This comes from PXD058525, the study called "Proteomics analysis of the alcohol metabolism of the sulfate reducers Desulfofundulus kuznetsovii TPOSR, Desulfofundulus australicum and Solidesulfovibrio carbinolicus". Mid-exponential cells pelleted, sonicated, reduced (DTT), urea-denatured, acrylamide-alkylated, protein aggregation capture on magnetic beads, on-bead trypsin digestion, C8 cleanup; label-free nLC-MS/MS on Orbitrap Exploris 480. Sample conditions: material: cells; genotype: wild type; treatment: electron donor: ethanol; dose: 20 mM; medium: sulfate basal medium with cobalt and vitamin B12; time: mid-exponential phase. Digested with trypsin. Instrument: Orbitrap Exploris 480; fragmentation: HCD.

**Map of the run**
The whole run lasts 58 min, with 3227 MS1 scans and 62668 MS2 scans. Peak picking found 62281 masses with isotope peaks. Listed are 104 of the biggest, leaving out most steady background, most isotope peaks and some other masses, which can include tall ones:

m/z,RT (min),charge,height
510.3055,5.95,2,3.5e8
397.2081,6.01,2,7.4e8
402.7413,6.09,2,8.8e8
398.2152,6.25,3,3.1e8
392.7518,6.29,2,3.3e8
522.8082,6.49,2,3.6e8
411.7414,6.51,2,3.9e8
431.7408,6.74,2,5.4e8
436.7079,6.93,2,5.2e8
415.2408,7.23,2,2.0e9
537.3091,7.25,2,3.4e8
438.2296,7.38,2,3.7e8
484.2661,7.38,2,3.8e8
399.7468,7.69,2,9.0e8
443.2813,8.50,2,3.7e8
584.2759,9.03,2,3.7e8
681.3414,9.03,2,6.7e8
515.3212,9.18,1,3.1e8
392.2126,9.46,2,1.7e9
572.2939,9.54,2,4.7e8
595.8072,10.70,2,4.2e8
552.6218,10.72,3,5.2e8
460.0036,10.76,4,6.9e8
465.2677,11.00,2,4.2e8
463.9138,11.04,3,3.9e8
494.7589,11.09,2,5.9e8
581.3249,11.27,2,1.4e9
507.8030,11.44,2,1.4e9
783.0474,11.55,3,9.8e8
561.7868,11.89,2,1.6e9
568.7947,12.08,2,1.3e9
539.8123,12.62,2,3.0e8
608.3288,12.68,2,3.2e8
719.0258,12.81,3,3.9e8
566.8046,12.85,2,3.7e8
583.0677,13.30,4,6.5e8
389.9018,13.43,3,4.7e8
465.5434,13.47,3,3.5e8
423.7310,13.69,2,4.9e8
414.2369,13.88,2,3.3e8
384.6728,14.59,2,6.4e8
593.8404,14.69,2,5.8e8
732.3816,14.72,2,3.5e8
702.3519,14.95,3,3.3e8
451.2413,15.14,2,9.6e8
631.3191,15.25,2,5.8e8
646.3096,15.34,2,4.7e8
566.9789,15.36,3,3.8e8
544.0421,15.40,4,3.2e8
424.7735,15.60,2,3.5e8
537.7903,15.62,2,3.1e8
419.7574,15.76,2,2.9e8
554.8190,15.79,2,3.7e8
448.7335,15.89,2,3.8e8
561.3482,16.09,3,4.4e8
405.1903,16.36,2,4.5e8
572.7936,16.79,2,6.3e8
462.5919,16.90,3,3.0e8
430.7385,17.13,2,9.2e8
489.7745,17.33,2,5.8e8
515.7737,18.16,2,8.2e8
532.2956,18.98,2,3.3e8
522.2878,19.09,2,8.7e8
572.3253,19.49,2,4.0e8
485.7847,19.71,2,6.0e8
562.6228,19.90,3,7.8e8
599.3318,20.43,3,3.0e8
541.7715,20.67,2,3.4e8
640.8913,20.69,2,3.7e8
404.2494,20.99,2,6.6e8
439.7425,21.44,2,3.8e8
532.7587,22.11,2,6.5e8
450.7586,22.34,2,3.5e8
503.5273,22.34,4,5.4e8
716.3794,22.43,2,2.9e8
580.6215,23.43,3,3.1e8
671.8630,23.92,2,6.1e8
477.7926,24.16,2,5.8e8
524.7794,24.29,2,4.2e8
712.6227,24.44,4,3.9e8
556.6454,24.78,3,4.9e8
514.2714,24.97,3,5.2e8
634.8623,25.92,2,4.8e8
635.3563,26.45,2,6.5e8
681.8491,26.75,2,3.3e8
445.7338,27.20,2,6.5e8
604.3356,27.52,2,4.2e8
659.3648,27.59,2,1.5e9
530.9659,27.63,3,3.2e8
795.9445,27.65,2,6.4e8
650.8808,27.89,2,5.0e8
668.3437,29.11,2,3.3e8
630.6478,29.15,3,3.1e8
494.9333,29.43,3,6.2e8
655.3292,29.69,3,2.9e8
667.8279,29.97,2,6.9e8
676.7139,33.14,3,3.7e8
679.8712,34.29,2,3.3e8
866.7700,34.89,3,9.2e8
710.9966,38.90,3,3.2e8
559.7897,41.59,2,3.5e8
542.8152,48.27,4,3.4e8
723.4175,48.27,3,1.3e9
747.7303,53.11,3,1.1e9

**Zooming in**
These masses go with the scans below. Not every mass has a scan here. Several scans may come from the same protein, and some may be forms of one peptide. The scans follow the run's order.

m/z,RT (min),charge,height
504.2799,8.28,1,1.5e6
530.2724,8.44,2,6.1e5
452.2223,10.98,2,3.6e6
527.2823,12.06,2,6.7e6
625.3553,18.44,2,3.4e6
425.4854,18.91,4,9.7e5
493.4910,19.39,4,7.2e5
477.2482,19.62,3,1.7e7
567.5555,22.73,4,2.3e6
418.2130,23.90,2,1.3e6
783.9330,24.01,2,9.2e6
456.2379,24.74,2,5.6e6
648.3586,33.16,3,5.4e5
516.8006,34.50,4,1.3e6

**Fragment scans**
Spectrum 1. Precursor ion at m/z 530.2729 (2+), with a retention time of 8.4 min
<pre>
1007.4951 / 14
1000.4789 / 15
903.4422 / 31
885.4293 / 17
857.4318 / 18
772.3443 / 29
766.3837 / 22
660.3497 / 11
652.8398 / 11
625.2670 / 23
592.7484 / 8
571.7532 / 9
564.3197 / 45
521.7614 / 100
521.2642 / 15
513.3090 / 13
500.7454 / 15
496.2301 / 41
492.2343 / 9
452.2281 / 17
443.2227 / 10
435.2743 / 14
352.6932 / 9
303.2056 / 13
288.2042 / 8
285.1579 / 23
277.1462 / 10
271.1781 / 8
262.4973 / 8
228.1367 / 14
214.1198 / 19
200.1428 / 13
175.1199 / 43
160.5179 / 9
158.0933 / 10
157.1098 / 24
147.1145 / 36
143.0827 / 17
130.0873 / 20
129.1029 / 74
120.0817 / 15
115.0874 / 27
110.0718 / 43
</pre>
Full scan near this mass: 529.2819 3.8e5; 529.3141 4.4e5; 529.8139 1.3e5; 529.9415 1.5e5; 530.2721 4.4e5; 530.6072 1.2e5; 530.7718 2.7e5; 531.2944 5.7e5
Peak identities:
175.1199,y1
288.2042,y2
435.2743,y3
564.3197,y4
766.3837,y6
903.4422,y7
452.2281,y7++
496.2301,b4
625.2670,b5
772.3443,b6
885.4293,b7
443.2227,b7++
157.1098,y1-H2O
158.0933,y1-NH3
271.1781,y2-NH3
277.1462,b2-NH3
857.4318,a7
521.2642,precursor-H2O++
521.7614,precursor-NH3++
110.0718,imm(H)
120.0817,imm(F)
Rank 1: RHSDEFLR
Posterior probability: 0.99
From: Asparagine--tRNA ligase (asnS, A0A4P6HN73, Solidesulfovibrio carbinolicus)

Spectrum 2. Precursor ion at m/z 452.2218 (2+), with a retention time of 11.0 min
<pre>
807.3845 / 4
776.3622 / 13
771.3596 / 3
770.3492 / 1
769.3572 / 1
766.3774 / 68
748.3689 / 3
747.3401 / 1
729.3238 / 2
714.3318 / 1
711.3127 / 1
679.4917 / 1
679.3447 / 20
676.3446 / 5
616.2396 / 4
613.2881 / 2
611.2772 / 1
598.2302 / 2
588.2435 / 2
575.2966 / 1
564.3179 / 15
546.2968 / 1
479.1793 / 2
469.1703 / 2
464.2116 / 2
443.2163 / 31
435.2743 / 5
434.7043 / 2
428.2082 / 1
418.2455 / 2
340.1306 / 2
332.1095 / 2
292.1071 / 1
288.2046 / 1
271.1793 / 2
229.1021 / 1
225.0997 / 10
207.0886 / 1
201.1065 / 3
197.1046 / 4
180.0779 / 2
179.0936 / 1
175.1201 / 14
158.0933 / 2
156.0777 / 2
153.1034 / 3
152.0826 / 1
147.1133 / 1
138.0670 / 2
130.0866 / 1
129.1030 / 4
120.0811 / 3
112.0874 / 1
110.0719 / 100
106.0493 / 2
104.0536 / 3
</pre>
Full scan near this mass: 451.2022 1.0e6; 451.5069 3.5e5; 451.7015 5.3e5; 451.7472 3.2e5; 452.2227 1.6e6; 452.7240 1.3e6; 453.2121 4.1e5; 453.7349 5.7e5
Against scan 1, the neutral mass is about 156.10 Da lighter. Shared peaks include that scan's y1, y2, y3, y4 and y6. Shifted by that mass: that scan's b4 to 340.1306 (b3 here), b5 to 469.1703 (b4 here), b6 to 616.2396 (b5 here), b7 to 729.3238 (b6 here).
Peak identities:
175.1201,y1
288.2046,y2
435.2743,y3
564.3179,y4
679.3447,y5
766.3774,y6
225.0997,b2
340.1306,b3
469.1703,b4
616.2396,b5
729.3238,b6
158.0933,y1-NH3
271.1793,y2-NH3
418.2455,y3-NH3
748.3689,y6-H2O
207.0886,b2-H2O
598.2302,b5-H2O
711.3127,b6-H2O
197.1046,a2
588.2435,a5
443.2163,precursor-H2O++
332.1095,SDE internal
479.1793,SDEF internal
110.0719,imm(H)
112.0874,imm(R-NH3)
120.0811,imm(F)
Rank 1: HSDEFLR
Posterior probability: 0.99
From: Asparagine--tRNA ligase (asnS, A0A4P6HN73, Solidesulfovibrio carbinolicus)

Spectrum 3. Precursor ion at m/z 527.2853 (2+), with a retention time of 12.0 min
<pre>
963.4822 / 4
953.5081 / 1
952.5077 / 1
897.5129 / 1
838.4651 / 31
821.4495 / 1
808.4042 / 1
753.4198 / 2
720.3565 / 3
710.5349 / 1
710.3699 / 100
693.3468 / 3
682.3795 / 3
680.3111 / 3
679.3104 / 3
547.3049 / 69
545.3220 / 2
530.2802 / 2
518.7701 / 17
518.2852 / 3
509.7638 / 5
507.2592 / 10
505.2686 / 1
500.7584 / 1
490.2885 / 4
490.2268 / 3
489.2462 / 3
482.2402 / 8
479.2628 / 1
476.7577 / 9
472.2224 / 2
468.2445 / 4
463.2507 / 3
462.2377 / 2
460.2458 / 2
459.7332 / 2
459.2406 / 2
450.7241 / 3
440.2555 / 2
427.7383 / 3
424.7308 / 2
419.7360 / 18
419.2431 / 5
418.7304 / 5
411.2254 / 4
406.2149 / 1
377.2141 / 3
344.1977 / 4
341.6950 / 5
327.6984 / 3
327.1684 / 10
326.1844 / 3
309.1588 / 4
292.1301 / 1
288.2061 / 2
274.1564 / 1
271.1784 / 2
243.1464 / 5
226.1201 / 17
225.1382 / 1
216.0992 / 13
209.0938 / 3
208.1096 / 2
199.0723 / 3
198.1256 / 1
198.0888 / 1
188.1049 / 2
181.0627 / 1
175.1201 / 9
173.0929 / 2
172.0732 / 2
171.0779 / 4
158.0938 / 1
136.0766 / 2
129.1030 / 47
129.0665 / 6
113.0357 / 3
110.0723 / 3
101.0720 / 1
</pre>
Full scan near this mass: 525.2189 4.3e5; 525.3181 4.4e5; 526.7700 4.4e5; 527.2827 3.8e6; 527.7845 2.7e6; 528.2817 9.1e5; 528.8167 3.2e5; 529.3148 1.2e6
Peak identities:
175.1201,y1
288.2061,y2
419.2431,y3
490.2885,y4
547.3049,y5
274.1564,y5++
710.3699,y6
838.4651,y7
419.7360,y7++
952.5077,y8
476.7577,y8++
216.0992,b2
344.1977,b3
507.2592,b4
158.0938,y1-NH3
271.1784,y2-NH3
530.2802,y5-NH3
693.3468,y6-NH3
411.2254,y7-NH3++
468.2445,y8-NH3++
198.0888,b2-H2O
199.0723,b2-NH3
326.1844,b3-H2O
327.1684,b3-NH3
489.2462,b4-H2O
309.1588,b6-H2O++
188.1049,a2
479.2628,a4
518.7701,precursor-NH3++
101.0720,GA-CO internal
129.0665,GA internal
243.1464,NK internal
292.1301,YGA internal
136.0766,imm(Y)
953.5081,y8 isotope
Rank 1: TNKYGAMLR
Posterior probability: 0.99
From: Asparagine--tRNA ligase (asnS, A0A4P6HN73, Solidesulfovibrio carbinolicus)

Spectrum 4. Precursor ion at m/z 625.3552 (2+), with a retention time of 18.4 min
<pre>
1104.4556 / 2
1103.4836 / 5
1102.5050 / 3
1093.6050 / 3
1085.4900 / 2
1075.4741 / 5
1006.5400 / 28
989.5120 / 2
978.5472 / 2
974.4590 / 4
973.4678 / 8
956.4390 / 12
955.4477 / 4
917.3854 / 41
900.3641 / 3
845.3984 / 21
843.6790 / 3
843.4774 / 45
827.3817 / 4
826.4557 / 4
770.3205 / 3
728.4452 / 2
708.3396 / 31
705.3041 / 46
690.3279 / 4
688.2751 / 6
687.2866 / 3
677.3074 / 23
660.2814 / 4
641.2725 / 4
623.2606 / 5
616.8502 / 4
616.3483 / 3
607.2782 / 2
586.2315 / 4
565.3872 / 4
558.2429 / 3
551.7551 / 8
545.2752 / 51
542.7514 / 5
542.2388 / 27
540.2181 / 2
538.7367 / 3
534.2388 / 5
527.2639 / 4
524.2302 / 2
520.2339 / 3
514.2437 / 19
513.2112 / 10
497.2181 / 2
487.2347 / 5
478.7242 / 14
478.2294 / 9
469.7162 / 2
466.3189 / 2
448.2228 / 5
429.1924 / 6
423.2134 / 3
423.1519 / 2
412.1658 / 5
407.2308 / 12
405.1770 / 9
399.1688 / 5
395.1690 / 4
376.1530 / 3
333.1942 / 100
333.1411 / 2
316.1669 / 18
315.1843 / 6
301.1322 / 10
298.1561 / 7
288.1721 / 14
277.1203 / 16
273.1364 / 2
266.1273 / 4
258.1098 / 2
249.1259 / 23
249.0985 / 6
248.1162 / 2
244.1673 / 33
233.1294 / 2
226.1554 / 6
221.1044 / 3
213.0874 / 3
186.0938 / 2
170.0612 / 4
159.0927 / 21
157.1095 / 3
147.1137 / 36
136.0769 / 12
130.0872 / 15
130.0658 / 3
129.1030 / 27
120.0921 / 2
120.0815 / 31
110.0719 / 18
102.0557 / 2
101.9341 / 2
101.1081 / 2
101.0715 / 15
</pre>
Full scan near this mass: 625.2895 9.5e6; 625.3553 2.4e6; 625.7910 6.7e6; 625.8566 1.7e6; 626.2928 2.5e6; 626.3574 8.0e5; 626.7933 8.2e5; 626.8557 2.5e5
Peak identities:
147.1137,y1
244.1673,y2
407.2308,y3
1093.6050,y9
466.3189,b4
565.3872,b5
728.4452,b6
843.4774,b7
1006.5400,b8
129.1030,y1-H2O
130.0872,y1-NH3
226.1554,y2-H2O
978.5472,y8-H2O
826.4557,b7-NH3
989.5120,b8-NH3
616.3483,precursor-H2O++
101.1081,imm(K)
136.0769,imm(Y)
616.8502,precursor-H2O++ isotope
Rank 1: RPVIVYDYPK
Posterior probability: 0.99
From: Asparagine--tRNA ligase (asnS, A0A4P6HN73, Solidesulfovibrio carbinolicus)
Further peaks fit a co-eluting peptide: FEQHYPDWK, 2+, precursor 625.29. Ions: b2 277.1203, y2 333.1942, b3 405.1770, y3 448.2228, b4 542.2388, y4 545.2752, b5 705.3041, y5 708.3396, y6 845.3984, b7 917.3854, y8 1102.5050

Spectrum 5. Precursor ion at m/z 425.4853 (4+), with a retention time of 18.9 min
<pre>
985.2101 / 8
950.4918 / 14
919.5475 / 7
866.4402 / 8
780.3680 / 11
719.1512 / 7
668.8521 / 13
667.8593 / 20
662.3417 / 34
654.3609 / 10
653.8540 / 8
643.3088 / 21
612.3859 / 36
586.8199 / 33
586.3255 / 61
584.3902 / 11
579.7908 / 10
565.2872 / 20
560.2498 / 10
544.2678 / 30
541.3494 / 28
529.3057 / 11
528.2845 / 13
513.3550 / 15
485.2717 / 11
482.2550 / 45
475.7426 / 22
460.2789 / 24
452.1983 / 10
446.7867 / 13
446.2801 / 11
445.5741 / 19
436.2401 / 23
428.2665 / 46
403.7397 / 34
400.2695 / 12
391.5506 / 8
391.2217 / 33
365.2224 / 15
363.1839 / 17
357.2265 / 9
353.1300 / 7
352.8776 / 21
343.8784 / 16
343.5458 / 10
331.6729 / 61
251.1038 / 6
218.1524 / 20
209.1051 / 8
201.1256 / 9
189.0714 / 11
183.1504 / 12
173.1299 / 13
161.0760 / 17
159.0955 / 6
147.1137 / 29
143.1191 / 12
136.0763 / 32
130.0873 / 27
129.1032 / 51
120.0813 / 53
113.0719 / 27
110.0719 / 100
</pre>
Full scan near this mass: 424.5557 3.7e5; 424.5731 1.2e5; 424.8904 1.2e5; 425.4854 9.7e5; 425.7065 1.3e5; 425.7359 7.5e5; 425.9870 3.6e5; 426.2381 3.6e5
Peak identities:
147.1137,y1
218.1524,y2
365.2224,y3
528.2845,y4
643.3088,y5
780.3680,y6
950.4918,y8
475.7426,y8++
544.2678,y9++
363.1839,y9+++
579.7908,y10++
357.2265,b3
428.2665,b4
541.3494,b5
612.3859,b6
403.7397,b8++
919.5475,b9
460.2789,b9++
352.8776,b10+++
586.3255,b11++
391.2217,b11+++
667.8593,b12++
445.5741,b12+++
129.1032,y1-H2O
130.0873,y1-NH3
201.1256,y2-NH3
400.2695,a4
513.3550,a5
584.3902,a6
209.1051,AH internal
110.0719,imm(H)
120.0813,imm(F)
136.0763,imm(Y)
Rank 1: IRSALAHGIHDYFAK
Posterior probability: 0.99
From: Asparagine--tRNA ligase (asnS, A0A4P6HN73, Solidesulfovibrio carbinolicus)

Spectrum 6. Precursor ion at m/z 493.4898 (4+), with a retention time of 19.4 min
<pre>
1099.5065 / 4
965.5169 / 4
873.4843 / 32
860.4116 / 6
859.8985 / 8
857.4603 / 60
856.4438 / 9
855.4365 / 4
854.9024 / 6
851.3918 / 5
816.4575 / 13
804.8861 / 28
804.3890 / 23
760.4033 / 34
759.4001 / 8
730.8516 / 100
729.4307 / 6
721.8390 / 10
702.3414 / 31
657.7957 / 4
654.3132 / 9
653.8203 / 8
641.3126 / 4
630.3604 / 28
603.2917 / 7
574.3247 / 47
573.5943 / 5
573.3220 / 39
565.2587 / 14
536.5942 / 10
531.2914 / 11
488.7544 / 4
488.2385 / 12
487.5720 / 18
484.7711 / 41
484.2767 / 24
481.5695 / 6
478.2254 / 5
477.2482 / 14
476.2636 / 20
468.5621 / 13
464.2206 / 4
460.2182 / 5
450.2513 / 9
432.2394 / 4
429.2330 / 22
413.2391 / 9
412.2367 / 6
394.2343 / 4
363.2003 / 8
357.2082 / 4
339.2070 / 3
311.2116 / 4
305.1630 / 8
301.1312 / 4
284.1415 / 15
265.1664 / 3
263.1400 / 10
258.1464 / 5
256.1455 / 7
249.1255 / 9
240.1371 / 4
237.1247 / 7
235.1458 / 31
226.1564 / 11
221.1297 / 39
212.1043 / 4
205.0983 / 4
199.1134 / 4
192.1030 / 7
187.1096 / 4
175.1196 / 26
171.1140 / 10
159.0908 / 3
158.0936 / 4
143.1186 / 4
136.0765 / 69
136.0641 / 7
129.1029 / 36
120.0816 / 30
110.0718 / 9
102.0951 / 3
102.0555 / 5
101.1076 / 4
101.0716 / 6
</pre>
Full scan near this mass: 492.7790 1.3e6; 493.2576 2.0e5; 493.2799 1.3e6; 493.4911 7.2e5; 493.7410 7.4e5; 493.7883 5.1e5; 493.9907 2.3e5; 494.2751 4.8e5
Peak identities:
175.1196,y1
363.2003,y3
478.2254,y4
565.2587,y5
603.2917,y10++
653.8203,y11++
702.3414,y12++
468.5621,y12+++
730.8516,y13++
487.5720,y13+++
804.3890,y14++
536.5942,y14+++
854.9024,y15++
263.1400,b2
804.8861,b14++
158.0936,y1-NH3
460.2182,y4-H2O
721.8390,y13-H2O++
235.1458,a2
476.2636,TFRA internal
573.3220,PTFRA internal
102.0555,imm(E)
110.0718,imm(H)
120.0816,imm(F)
136.0765,imm(Y)
Rank 1: VYTFGPTFRAEHSDTSR
Posterior probability: 0.90
From: Asparagine--tRNA ligase (asnS, A0A4P6HN73, Solidesulfovibrio carbinolicus)
Further peaks fit a co-eluting peptide: IGSVVNLER, 2+, precursor 493.79. Ions: b2 171.1140, b3 258.1464, y4 531.2914, y5 630.3604, y6 729.4307, y7 816.4575, y8 873.4843

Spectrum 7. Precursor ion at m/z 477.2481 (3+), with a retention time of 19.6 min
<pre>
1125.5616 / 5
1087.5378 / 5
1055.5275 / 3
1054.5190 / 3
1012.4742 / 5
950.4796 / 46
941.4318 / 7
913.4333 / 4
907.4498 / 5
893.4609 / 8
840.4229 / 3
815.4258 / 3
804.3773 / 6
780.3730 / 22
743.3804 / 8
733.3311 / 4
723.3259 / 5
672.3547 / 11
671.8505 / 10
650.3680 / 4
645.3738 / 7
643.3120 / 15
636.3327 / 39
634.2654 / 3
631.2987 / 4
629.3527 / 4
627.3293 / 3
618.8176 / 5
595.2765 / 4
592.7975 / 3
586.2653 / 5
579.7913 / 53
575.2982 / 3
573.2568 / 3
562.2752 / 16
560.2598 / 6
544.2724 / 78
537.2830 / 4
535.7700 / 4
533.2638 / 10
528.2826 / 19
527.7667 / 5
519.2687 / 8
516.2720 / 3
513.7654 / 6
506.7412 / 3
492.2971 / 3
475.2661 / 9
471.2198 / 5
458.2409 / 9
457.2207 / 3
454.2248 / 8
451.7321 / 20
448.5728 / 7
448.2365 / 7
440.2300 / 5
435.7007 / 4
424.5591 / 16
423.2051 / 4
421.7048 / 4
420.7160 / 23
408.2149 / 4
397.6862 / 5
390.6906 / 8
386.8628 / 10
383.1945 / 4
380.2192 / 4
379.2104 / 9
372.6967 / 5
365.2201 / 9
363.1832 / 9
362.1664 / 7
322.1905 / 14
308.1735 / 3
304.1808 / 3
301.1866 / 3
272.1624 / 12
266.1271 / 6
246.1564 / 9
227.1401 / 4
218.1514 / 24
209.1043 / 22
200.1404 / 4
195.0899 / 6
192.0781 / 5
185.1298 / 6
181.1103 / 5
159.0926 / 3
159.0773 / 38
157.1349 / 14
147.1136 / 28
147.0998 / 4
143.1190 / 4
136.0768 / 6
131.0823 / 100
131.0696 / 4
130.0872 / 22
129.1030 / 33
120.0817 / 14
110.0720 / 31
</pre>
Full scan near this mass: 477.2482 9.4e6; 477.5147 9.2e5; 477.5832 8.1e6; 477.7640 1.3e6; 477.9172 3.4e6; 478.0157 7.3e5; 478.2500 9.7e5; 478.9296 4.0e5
Relative to scan 5, this peptide measures about 269.19 Da lighter. Recurring here: scan 5's y2, y3, y4, y5, y6, y8, y9++ and y10++. Shifted by that mass, divided by the ion's charge: scan 5's b4 to 159.0773 (b2 here), b5 to 272.1624 (b3 here), b9 to 650.3680 (b7 here), b11++ to 451.7321 (b9++ here), b12++ to 533.2638 (b10++ here).
Peak identities:
147.1136,y1
218.1514,y2
365.2201,y3
528.2826,y4
643.3120,y5
780.3730,y6
390.6906,y6++
893.4609,y7
950.4796,y8
1087.5378,y9
544.2724,y9++
579.7913,y10++
386.8628,y10+++
636.3327,y11++
424.5591,y11+++
671.8505,y12++
448.2365,y12+++
159.0773,b2
272.1624,b3
537.2830,b6
650.3680,b7
451.7321,b9++
533.2638,b10++
129.1030,y1-H2O
130.0872,y1-NH3
200.1404,y2-H2O
627.3293,y11-H2O++
519.2687,b6-H2O
131.0823,a2
157.1349,AL-CO internal
181.1103,AH-CO internal
185.1298,AL internal
195.0899,HG internal
209.1043,AH internal
266.1271,AHG internal
308.1735,HGI internal
322.1905,LAH internal
379.2104,LAHG internal
110.0720,imm(H)
120.0817,imm(F)
136.0768,imm(Y)
448.5728,y12+++ isotope
672.3547,y12++ isotope
Rank 1: SALAHGIHDYFAK
Posterior probability: 0.99
From: Asparagine--tRNA ligase (asnS, A0A4P6HN73, Solidesulfovibrio carbinolicus)

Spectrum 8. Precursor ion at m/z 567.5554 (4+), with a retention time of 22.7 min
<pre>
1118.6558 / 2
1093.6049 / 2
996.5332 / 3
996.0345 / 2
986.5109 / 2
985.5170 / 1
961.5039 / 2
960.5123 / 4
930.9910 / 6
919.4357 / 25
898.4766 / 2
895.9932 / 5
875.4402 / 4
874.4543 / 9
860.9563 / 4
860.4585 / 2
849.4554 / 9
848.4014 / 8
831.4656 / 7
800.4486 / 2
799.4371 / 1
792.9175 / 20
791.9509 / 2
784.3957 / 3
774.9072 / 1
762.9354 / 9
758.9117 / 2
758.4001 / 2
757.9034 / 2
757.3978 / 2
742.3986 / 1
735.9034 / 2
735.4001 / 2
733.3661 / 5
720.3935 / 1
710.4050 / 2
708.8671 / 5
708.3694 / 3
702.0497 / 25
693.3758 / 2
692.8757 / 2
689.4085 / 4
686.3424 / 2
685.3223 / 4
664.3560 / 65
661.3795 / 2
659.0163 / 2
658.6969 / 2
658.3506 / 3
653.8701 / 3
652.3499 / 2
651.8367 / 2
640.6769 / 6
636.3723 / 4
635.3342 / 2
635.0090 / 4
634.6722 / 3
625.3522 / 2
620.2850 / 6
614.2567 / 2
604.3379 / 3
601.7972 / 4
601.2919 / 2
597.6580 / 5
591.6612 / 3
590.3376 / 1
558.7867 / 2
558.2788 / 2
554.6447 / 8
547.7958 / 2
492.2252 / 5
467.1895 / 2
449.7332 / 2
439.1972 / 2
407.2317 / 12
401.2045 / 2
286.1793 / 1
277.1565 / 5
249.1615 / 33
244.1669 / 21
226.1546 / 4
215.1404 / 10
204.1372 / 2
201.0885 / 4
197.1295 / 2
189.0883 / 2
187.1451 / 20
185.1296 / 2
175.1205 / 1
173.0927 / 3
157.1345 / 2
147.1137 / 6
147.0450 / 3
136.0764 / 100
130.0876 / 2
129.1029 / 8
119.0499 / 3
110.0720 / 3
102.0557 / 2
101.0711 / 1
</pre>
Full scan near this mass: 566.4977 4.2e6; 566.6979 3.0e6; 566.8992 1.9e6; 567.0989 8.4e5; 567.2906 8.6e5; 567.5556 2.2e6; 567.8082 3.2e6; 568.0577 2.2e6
Against scan 4, the neutral mass is about 1017.50 Da heavier. Recurring here: that scan's y1, y2, y3 and y9.
Peak identities:
147.1137,y1
244.1669,y2
407.2317,y3
685.3223,y5
784.3957,y6
996.5332,y8
1093.6049,y9
625.3522,y10++
689.4085,y11++
762.9354,y12++
831.4656,y13++
554.6447,y13+++
895.9932,y14++
597.6580,y14+++
960.5123,y15++
640.6769,y15+++
996.0345,y16++
664.3560,y16+++
702.0497,y17+++
277.1565,b2
791.9509,b13++
930.9910,b15++
129.1029,y1-H2O
130.0876,y1-NH3
226.1546,y2-H2O
249.1615,a2
157.1345,LA-CO internal
173.0927,AE-CO internal
185.1296,LA internal
197.1295,PV internal
201.0885,AE internal
467.1895,AEEH internal
102.0557,imm(E)
110.0720,imm(H)
136.0764,imm(Y)
Rank 1: YLAEEHFKRPVIVYDYPK
Posterior probability: 0.99
From: Asparagine--tRNA ligase (asnS, A0A4P6HN73, Solidesulfovibrio carbinolicus)

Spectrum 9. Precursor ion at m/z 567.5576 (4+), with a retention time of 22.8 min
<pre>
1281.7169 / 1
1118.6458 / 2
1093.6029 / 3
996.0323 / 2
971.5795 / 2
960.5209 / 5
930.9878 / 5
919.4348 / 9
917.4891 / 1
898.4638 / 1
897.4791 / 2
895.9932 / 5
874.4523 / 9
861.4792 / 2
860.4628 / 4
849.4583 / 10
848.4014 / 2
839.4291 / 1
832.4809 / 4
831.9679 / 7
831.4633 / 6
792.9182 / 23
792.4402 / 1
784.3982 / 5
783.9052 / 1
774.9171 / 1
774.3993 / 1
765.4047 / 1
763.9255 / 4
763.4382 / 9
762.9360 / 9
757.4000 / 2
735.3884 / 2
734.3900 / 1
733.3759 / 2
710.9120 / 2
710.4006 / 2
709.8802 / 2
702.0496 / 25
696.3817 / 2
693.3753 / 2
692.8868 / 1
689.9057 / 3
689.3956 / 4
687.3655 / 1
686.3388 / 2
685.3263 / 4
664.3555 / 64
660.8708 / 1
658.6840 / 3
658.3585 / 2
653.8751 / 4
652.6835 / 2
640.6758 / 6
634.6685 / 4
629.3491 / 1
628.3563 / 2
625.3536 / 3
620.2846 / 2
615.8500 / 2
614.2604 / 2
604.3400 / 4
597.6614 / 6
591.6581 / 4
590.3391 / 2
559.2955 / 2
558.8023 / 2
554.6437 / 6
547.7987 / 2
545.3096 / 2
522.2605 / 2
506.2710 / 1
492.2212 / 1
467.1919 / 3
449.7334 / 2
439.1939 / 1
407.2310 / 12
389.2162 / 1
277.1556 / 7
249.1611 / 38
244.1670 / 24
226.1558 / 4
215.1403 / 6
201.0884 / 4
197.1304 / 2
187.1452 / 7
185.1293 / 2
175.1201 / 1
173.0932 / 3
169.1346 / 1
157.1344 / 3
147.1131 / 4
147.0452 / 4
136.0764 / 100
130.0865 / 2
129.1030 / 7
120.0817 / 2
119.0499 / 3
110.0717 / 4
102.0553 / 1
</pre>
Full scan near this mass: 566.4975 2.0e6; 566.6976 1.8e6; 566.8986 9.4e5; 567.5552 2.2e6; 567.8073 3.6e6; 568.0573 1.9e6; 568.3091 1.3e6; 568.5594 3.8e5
The same precursor as scan 8 and at about the same time. The peaks in common include scan 8's y13+++, y14++, y14+++, y15++, y15+++, y16++, y16+++ and y17+++.
Peak identities:
147.1131,y1
244.1670,y2
407.2310,y3
522.2605,y4
685.3263,y5
784.3982,y6
897.4791,y7
1093.6029,y9
625.3536,y10++
689.3956,y11++
762.9360,y12++
831.4633,y13++
554.6437,y13+++
895.9932,y14++
597.6614,y14+++
960.5209,y15++
640.6758,y15+++
996.0323,y16++
664.3555,y16+++
702.0496,y17+++
277.1556,b2
930.9878,b15++
129.1030,y1-H2O
130.0865,y1-NH3
226.1558,y2-H2O
249.1611,a2
157.1344,LA-CO internal
169.1346,PV-CO internal
173.0932,AE-CO internal
185.1293,LA internal
197.1304,PV internal
201.0884,AE internal
467.1919,AEEH internal
102.0553,imm(E)
110.0717,imm(H)
120.0817,imm(F)
136.0764,imm(Y)
763.4382,y12++ isotope
831.9679,y13++ isotope
Rank 1: YLAEEHFKRPVIVYDYPK
Posterior probability: 0.99
From: Asparagine--tRNA ligase (asnS, A0A4P6HN73, Solidesulfovibrio carbinolicus)

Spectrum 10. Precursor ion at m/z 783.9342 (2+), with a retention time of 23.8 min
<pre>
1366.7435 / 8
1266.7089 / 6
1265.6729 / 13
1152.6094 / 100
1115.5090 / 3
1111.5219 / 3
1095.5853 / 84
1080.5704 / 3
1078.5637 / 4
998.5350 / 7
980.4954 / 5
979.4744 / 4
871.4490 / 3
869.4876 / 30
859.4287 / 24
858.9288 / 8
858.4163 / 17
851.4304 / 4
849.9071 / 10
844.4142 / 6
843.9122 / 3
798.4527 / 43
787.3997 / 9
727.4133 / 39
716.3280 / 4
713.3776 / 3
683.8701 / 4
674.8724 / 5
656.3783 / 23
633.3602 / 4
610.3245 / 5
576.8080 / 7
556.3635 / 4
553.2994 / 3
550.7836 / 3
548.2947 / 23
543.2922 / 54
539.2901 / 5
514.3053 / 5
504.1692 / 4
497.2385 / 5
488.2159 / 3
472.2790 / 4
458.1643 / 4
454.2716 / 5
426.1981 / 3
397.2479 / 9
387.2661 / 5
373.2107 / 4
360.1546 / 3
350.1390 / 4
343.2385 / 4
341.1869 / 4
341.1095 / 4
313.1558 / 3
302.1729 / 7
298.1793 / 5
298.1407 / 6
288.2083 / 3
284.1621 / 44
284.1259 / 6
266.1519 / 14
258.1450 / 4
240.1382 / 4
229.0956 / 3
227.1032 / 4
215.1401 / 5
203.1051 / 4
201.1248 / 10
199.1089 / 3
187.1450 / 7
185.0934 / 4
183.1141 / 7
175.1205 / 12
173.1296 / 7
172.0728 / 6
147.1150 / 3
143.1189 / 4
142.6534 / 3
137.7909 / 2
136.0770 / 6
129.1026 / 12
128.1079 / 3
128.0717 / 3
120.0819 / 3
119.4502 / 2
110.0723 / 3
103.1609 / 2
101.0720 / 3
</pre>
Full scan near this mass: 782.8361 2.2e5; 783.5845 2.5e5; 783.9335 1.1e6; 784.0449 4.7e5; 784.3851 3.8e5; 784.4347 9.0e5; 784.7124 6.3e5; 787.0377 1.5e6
Peak identities:
175.1205,y1
543.2922,y5
656.3783,y6
727.4133,y7
798.4527,y8
869.4876,y9
998.5350,y10
1095.5853,y11
548.2947,y11++
1152.6094,y12
576.8080,y12++
1366.7435,y14
683.8701,y14++
201.1248,b2
302.1729,b3
472.2790,b5
1078.5637,y11-NH3
539.2901,y11-H2O++
674.8724,y14-H2O++
183.1141,b2-H2O
284.1621,b3-H2O
397.2479,b4-H2O
454.2716,b5-H2O
173.1296,a2
185.0934,TT-H2O internal
187.1450,TL-CO internal
199.1089,PE-CO internal
203.1051,TT internal
215.1401,TL internal
227.1032,PE internal
240.1382,PAA internal
284.1259,GPE internal
298.1407,PEA internal
373.2107,TTLG internal
553.2994,PEAAAL internal
Rank 1: VTTLGPEAAALPAAER
Posterior probability: 0.99
From: Asparagine--tRNA ligase (asnS, A0A4P6HN73, Solidesulfovibrio carbinolicus)

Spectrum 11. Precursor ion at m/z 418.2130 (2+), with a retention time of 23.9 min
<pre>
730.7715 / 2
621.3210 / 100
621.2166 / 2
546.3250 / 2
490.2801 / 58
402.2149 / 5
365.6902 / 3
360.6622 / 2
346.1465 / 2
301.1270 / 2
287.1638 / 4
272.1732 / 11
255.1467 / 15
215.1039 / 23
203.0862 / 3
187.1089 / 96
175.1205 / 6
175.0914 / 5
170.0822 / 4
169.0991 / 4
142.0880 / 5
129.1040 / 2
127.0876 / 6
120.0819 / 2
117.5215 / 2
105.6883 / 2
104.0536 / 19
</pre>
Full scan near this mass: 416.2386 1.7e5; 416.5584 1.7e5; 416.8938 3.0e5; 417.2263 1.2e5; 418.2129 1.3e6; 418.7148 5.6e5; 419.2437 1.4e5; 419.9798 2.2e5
Peak identities:
175.1205,y1
272.1732,y2
490.2801,y4
621.3210,y5
215.1039,b2
346.1465,b3
255.1467,y2-NH3
402.2149,y3-NH3
187.1089,a2
175.0914,MA-CO internal
203.0862,MA internal
104.0536,imm(M)
120.0819,imm(F)
Rank 1: DVMAFPR
Posterior probability: 0.95
From: Asparagine--tRNA ligase (asnS, A0A4P6HN73, Solidesulfovibrio carbinolicus)

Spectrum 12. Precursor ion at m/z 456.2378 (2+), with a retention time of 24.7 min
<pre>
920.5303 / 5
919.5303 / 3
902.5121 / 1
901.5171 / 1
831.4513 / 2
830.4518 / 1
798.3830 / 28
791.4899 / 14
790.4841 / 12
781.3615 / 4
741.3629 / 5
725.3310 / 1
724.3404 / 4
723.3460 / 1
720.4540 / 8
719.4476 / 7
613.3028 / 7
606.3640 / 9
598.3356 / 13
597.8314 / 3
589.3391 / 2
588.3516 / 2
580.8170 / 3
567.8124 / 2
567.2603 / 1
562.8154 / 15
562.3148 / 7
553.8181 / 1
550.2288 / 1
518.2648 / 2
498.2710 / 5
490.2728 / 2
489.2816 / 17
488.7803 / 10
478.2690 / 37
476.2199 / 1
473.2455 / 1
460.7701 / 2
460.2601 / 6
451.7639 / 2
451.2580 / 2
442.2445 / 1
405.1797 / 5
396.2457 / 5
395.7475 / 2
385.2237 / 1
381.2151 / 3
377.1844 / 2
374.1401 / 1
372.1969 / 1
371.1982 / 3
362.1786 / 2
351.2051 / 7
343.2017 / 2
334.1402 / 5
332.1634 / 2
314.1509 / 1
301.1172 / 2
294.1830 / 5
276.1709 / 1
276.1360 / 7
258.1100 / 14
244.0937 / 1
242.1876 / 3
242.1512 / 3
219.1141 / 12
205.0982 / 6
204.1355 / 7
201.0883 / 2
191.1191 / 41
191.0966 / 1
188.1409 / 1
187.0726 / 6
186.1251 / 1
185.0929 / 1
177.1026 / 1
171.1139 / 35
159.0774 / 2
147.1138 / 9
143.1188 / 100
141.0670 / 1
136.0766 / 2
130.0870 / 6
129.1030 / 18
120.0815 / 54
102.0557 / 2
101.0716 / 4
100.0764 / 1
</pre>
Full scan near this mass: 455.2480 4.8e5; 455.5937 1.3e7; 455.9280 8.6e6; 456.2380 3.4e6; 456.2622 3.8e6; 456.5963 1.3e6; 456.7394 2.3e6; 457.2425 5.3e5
Peak identities:
147.1138,y1
204.1355,y2
351.2051,y3
498.2710,y4
613.3028,y5
741.3629,y6
798.3830,y7
171.1139,b2
129.1030,y1-H2O
130.0870,y1-NH3
186.1251,y2-H2O
723.3460,y6-H2O
724.3404,y6-NH3
362.1786,y6-H2O++
781.3615,y7-NH3
143.1188,a2
177.1026,FG-CO internal
205.0982,FG internal
244.0937,QD internal
301.1172,GQD internal
101.0716,imm(Q)
120.0815,imm(F)
Rank 1: LGQDFFGK
Posterior probability: 0.99
From: Asparagine--tRNA ligase (asnS, A0A4P6HN73, Solidesulfovibrio carbinolicus)
Further peaks fit a co-eluting peptide: AVAFGEALKPSFK, 3+, precursor 455.59. Ions: b3 242.1512, y2 294.1830, y3 381.2151, y4 478.2690, y5 606.3640, y6 719.4476, y7 790.4841, y8 919.5303

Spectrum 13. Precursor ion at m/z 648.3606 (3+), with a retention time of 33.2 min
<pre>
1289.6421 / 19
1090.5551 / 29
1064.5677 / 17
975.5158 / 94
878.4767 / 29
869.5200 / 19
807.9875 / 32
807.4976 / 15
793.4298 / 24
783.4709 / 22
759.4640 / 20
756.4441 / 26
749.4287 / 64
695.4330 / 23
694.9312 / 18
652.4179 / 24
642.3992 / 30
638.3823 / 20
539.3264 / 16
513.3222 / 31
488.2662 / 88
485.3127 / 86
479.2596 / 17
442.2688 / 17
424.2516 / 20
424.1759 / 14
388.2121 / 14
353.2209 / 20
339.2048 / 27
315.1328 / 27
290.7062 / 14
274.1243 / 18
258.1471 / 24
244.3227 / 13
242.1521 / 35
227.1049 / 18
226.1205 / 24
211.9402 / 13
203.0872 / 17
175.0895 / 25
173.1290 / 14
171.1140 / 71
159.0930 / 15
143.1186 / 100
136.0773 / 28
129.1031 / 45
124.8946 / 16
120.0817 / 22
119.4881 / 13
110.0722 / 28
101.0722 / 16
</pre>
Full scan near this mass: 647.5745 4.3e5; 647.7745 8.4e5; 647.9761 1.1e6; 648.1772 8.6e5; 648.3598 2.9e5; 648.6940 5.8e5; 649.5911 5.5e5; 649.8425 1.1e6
Peak identities:
485.3127,y4
749.4287,y6
878.4767,y7
975.5158,y8
488.2662,y8++
1090.5551,y9
1289.6421,y12
171.1140,b2
242.1521,b3
129.1031,y1-H2O
258.1471,y2-NH3
479.2596,y8-H2O++
793.4298,y15-NH3++
143.1186,a2
227.1049,PE internal
315.1328,GAAD internal
339.2048,PLQ internal
101.0722,imm(Q)
136.0773,imm(Y)
Rank 1: AVAVSLLGAADPETYPLQK
Posterior probability: 0.90
From: Asparagine--tRNA ligase (asnS, A0A4P6HN73, Solidesulfovibrio carbinolicus)

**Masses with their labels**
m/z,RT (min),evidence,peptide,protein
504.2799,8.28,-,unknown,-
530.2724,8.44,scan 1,RHSDEFLR,asnS
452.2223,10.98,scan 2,HSDEFLR,asnS
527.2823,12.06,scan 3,TNKYGAMLR,asnS
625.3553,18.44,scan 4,RPVIVYDYPK,asnS
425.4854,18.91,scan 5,IRSALAHGIHDYFAK,asnS
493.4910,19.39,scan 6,VYTFGPTFRAEHSDTSR,asnS
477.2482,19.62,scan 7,SALAHGIHDYFAK,asnS
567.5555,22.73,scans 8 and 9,YLAEEHFKRPVIVYDYPK,asnS
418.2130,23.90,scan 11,DVMAFPR,asnS
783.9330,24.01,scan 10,VTTLGPEAAALPAAER,asnS
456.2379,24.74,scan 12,LGQDFFGK,asnS
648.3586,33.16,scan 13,AVAVSLLGAADPETYPLQK,asnS
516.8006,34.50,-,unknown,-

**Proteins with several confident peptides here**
- Scans 1, 2, 3, 4, 5, 6, 7, 8, 9, 10, 11, 12 and 13: 12 peptides of Asparagine--tRNA ligase (asnS, A0A4P6HN73, Solidesulfovibrio carbinolicus). These scans cover residues 93-111, 113-120, 129-152, 177-200, 222-238, 340-357 and 449-455 of its 462 residues.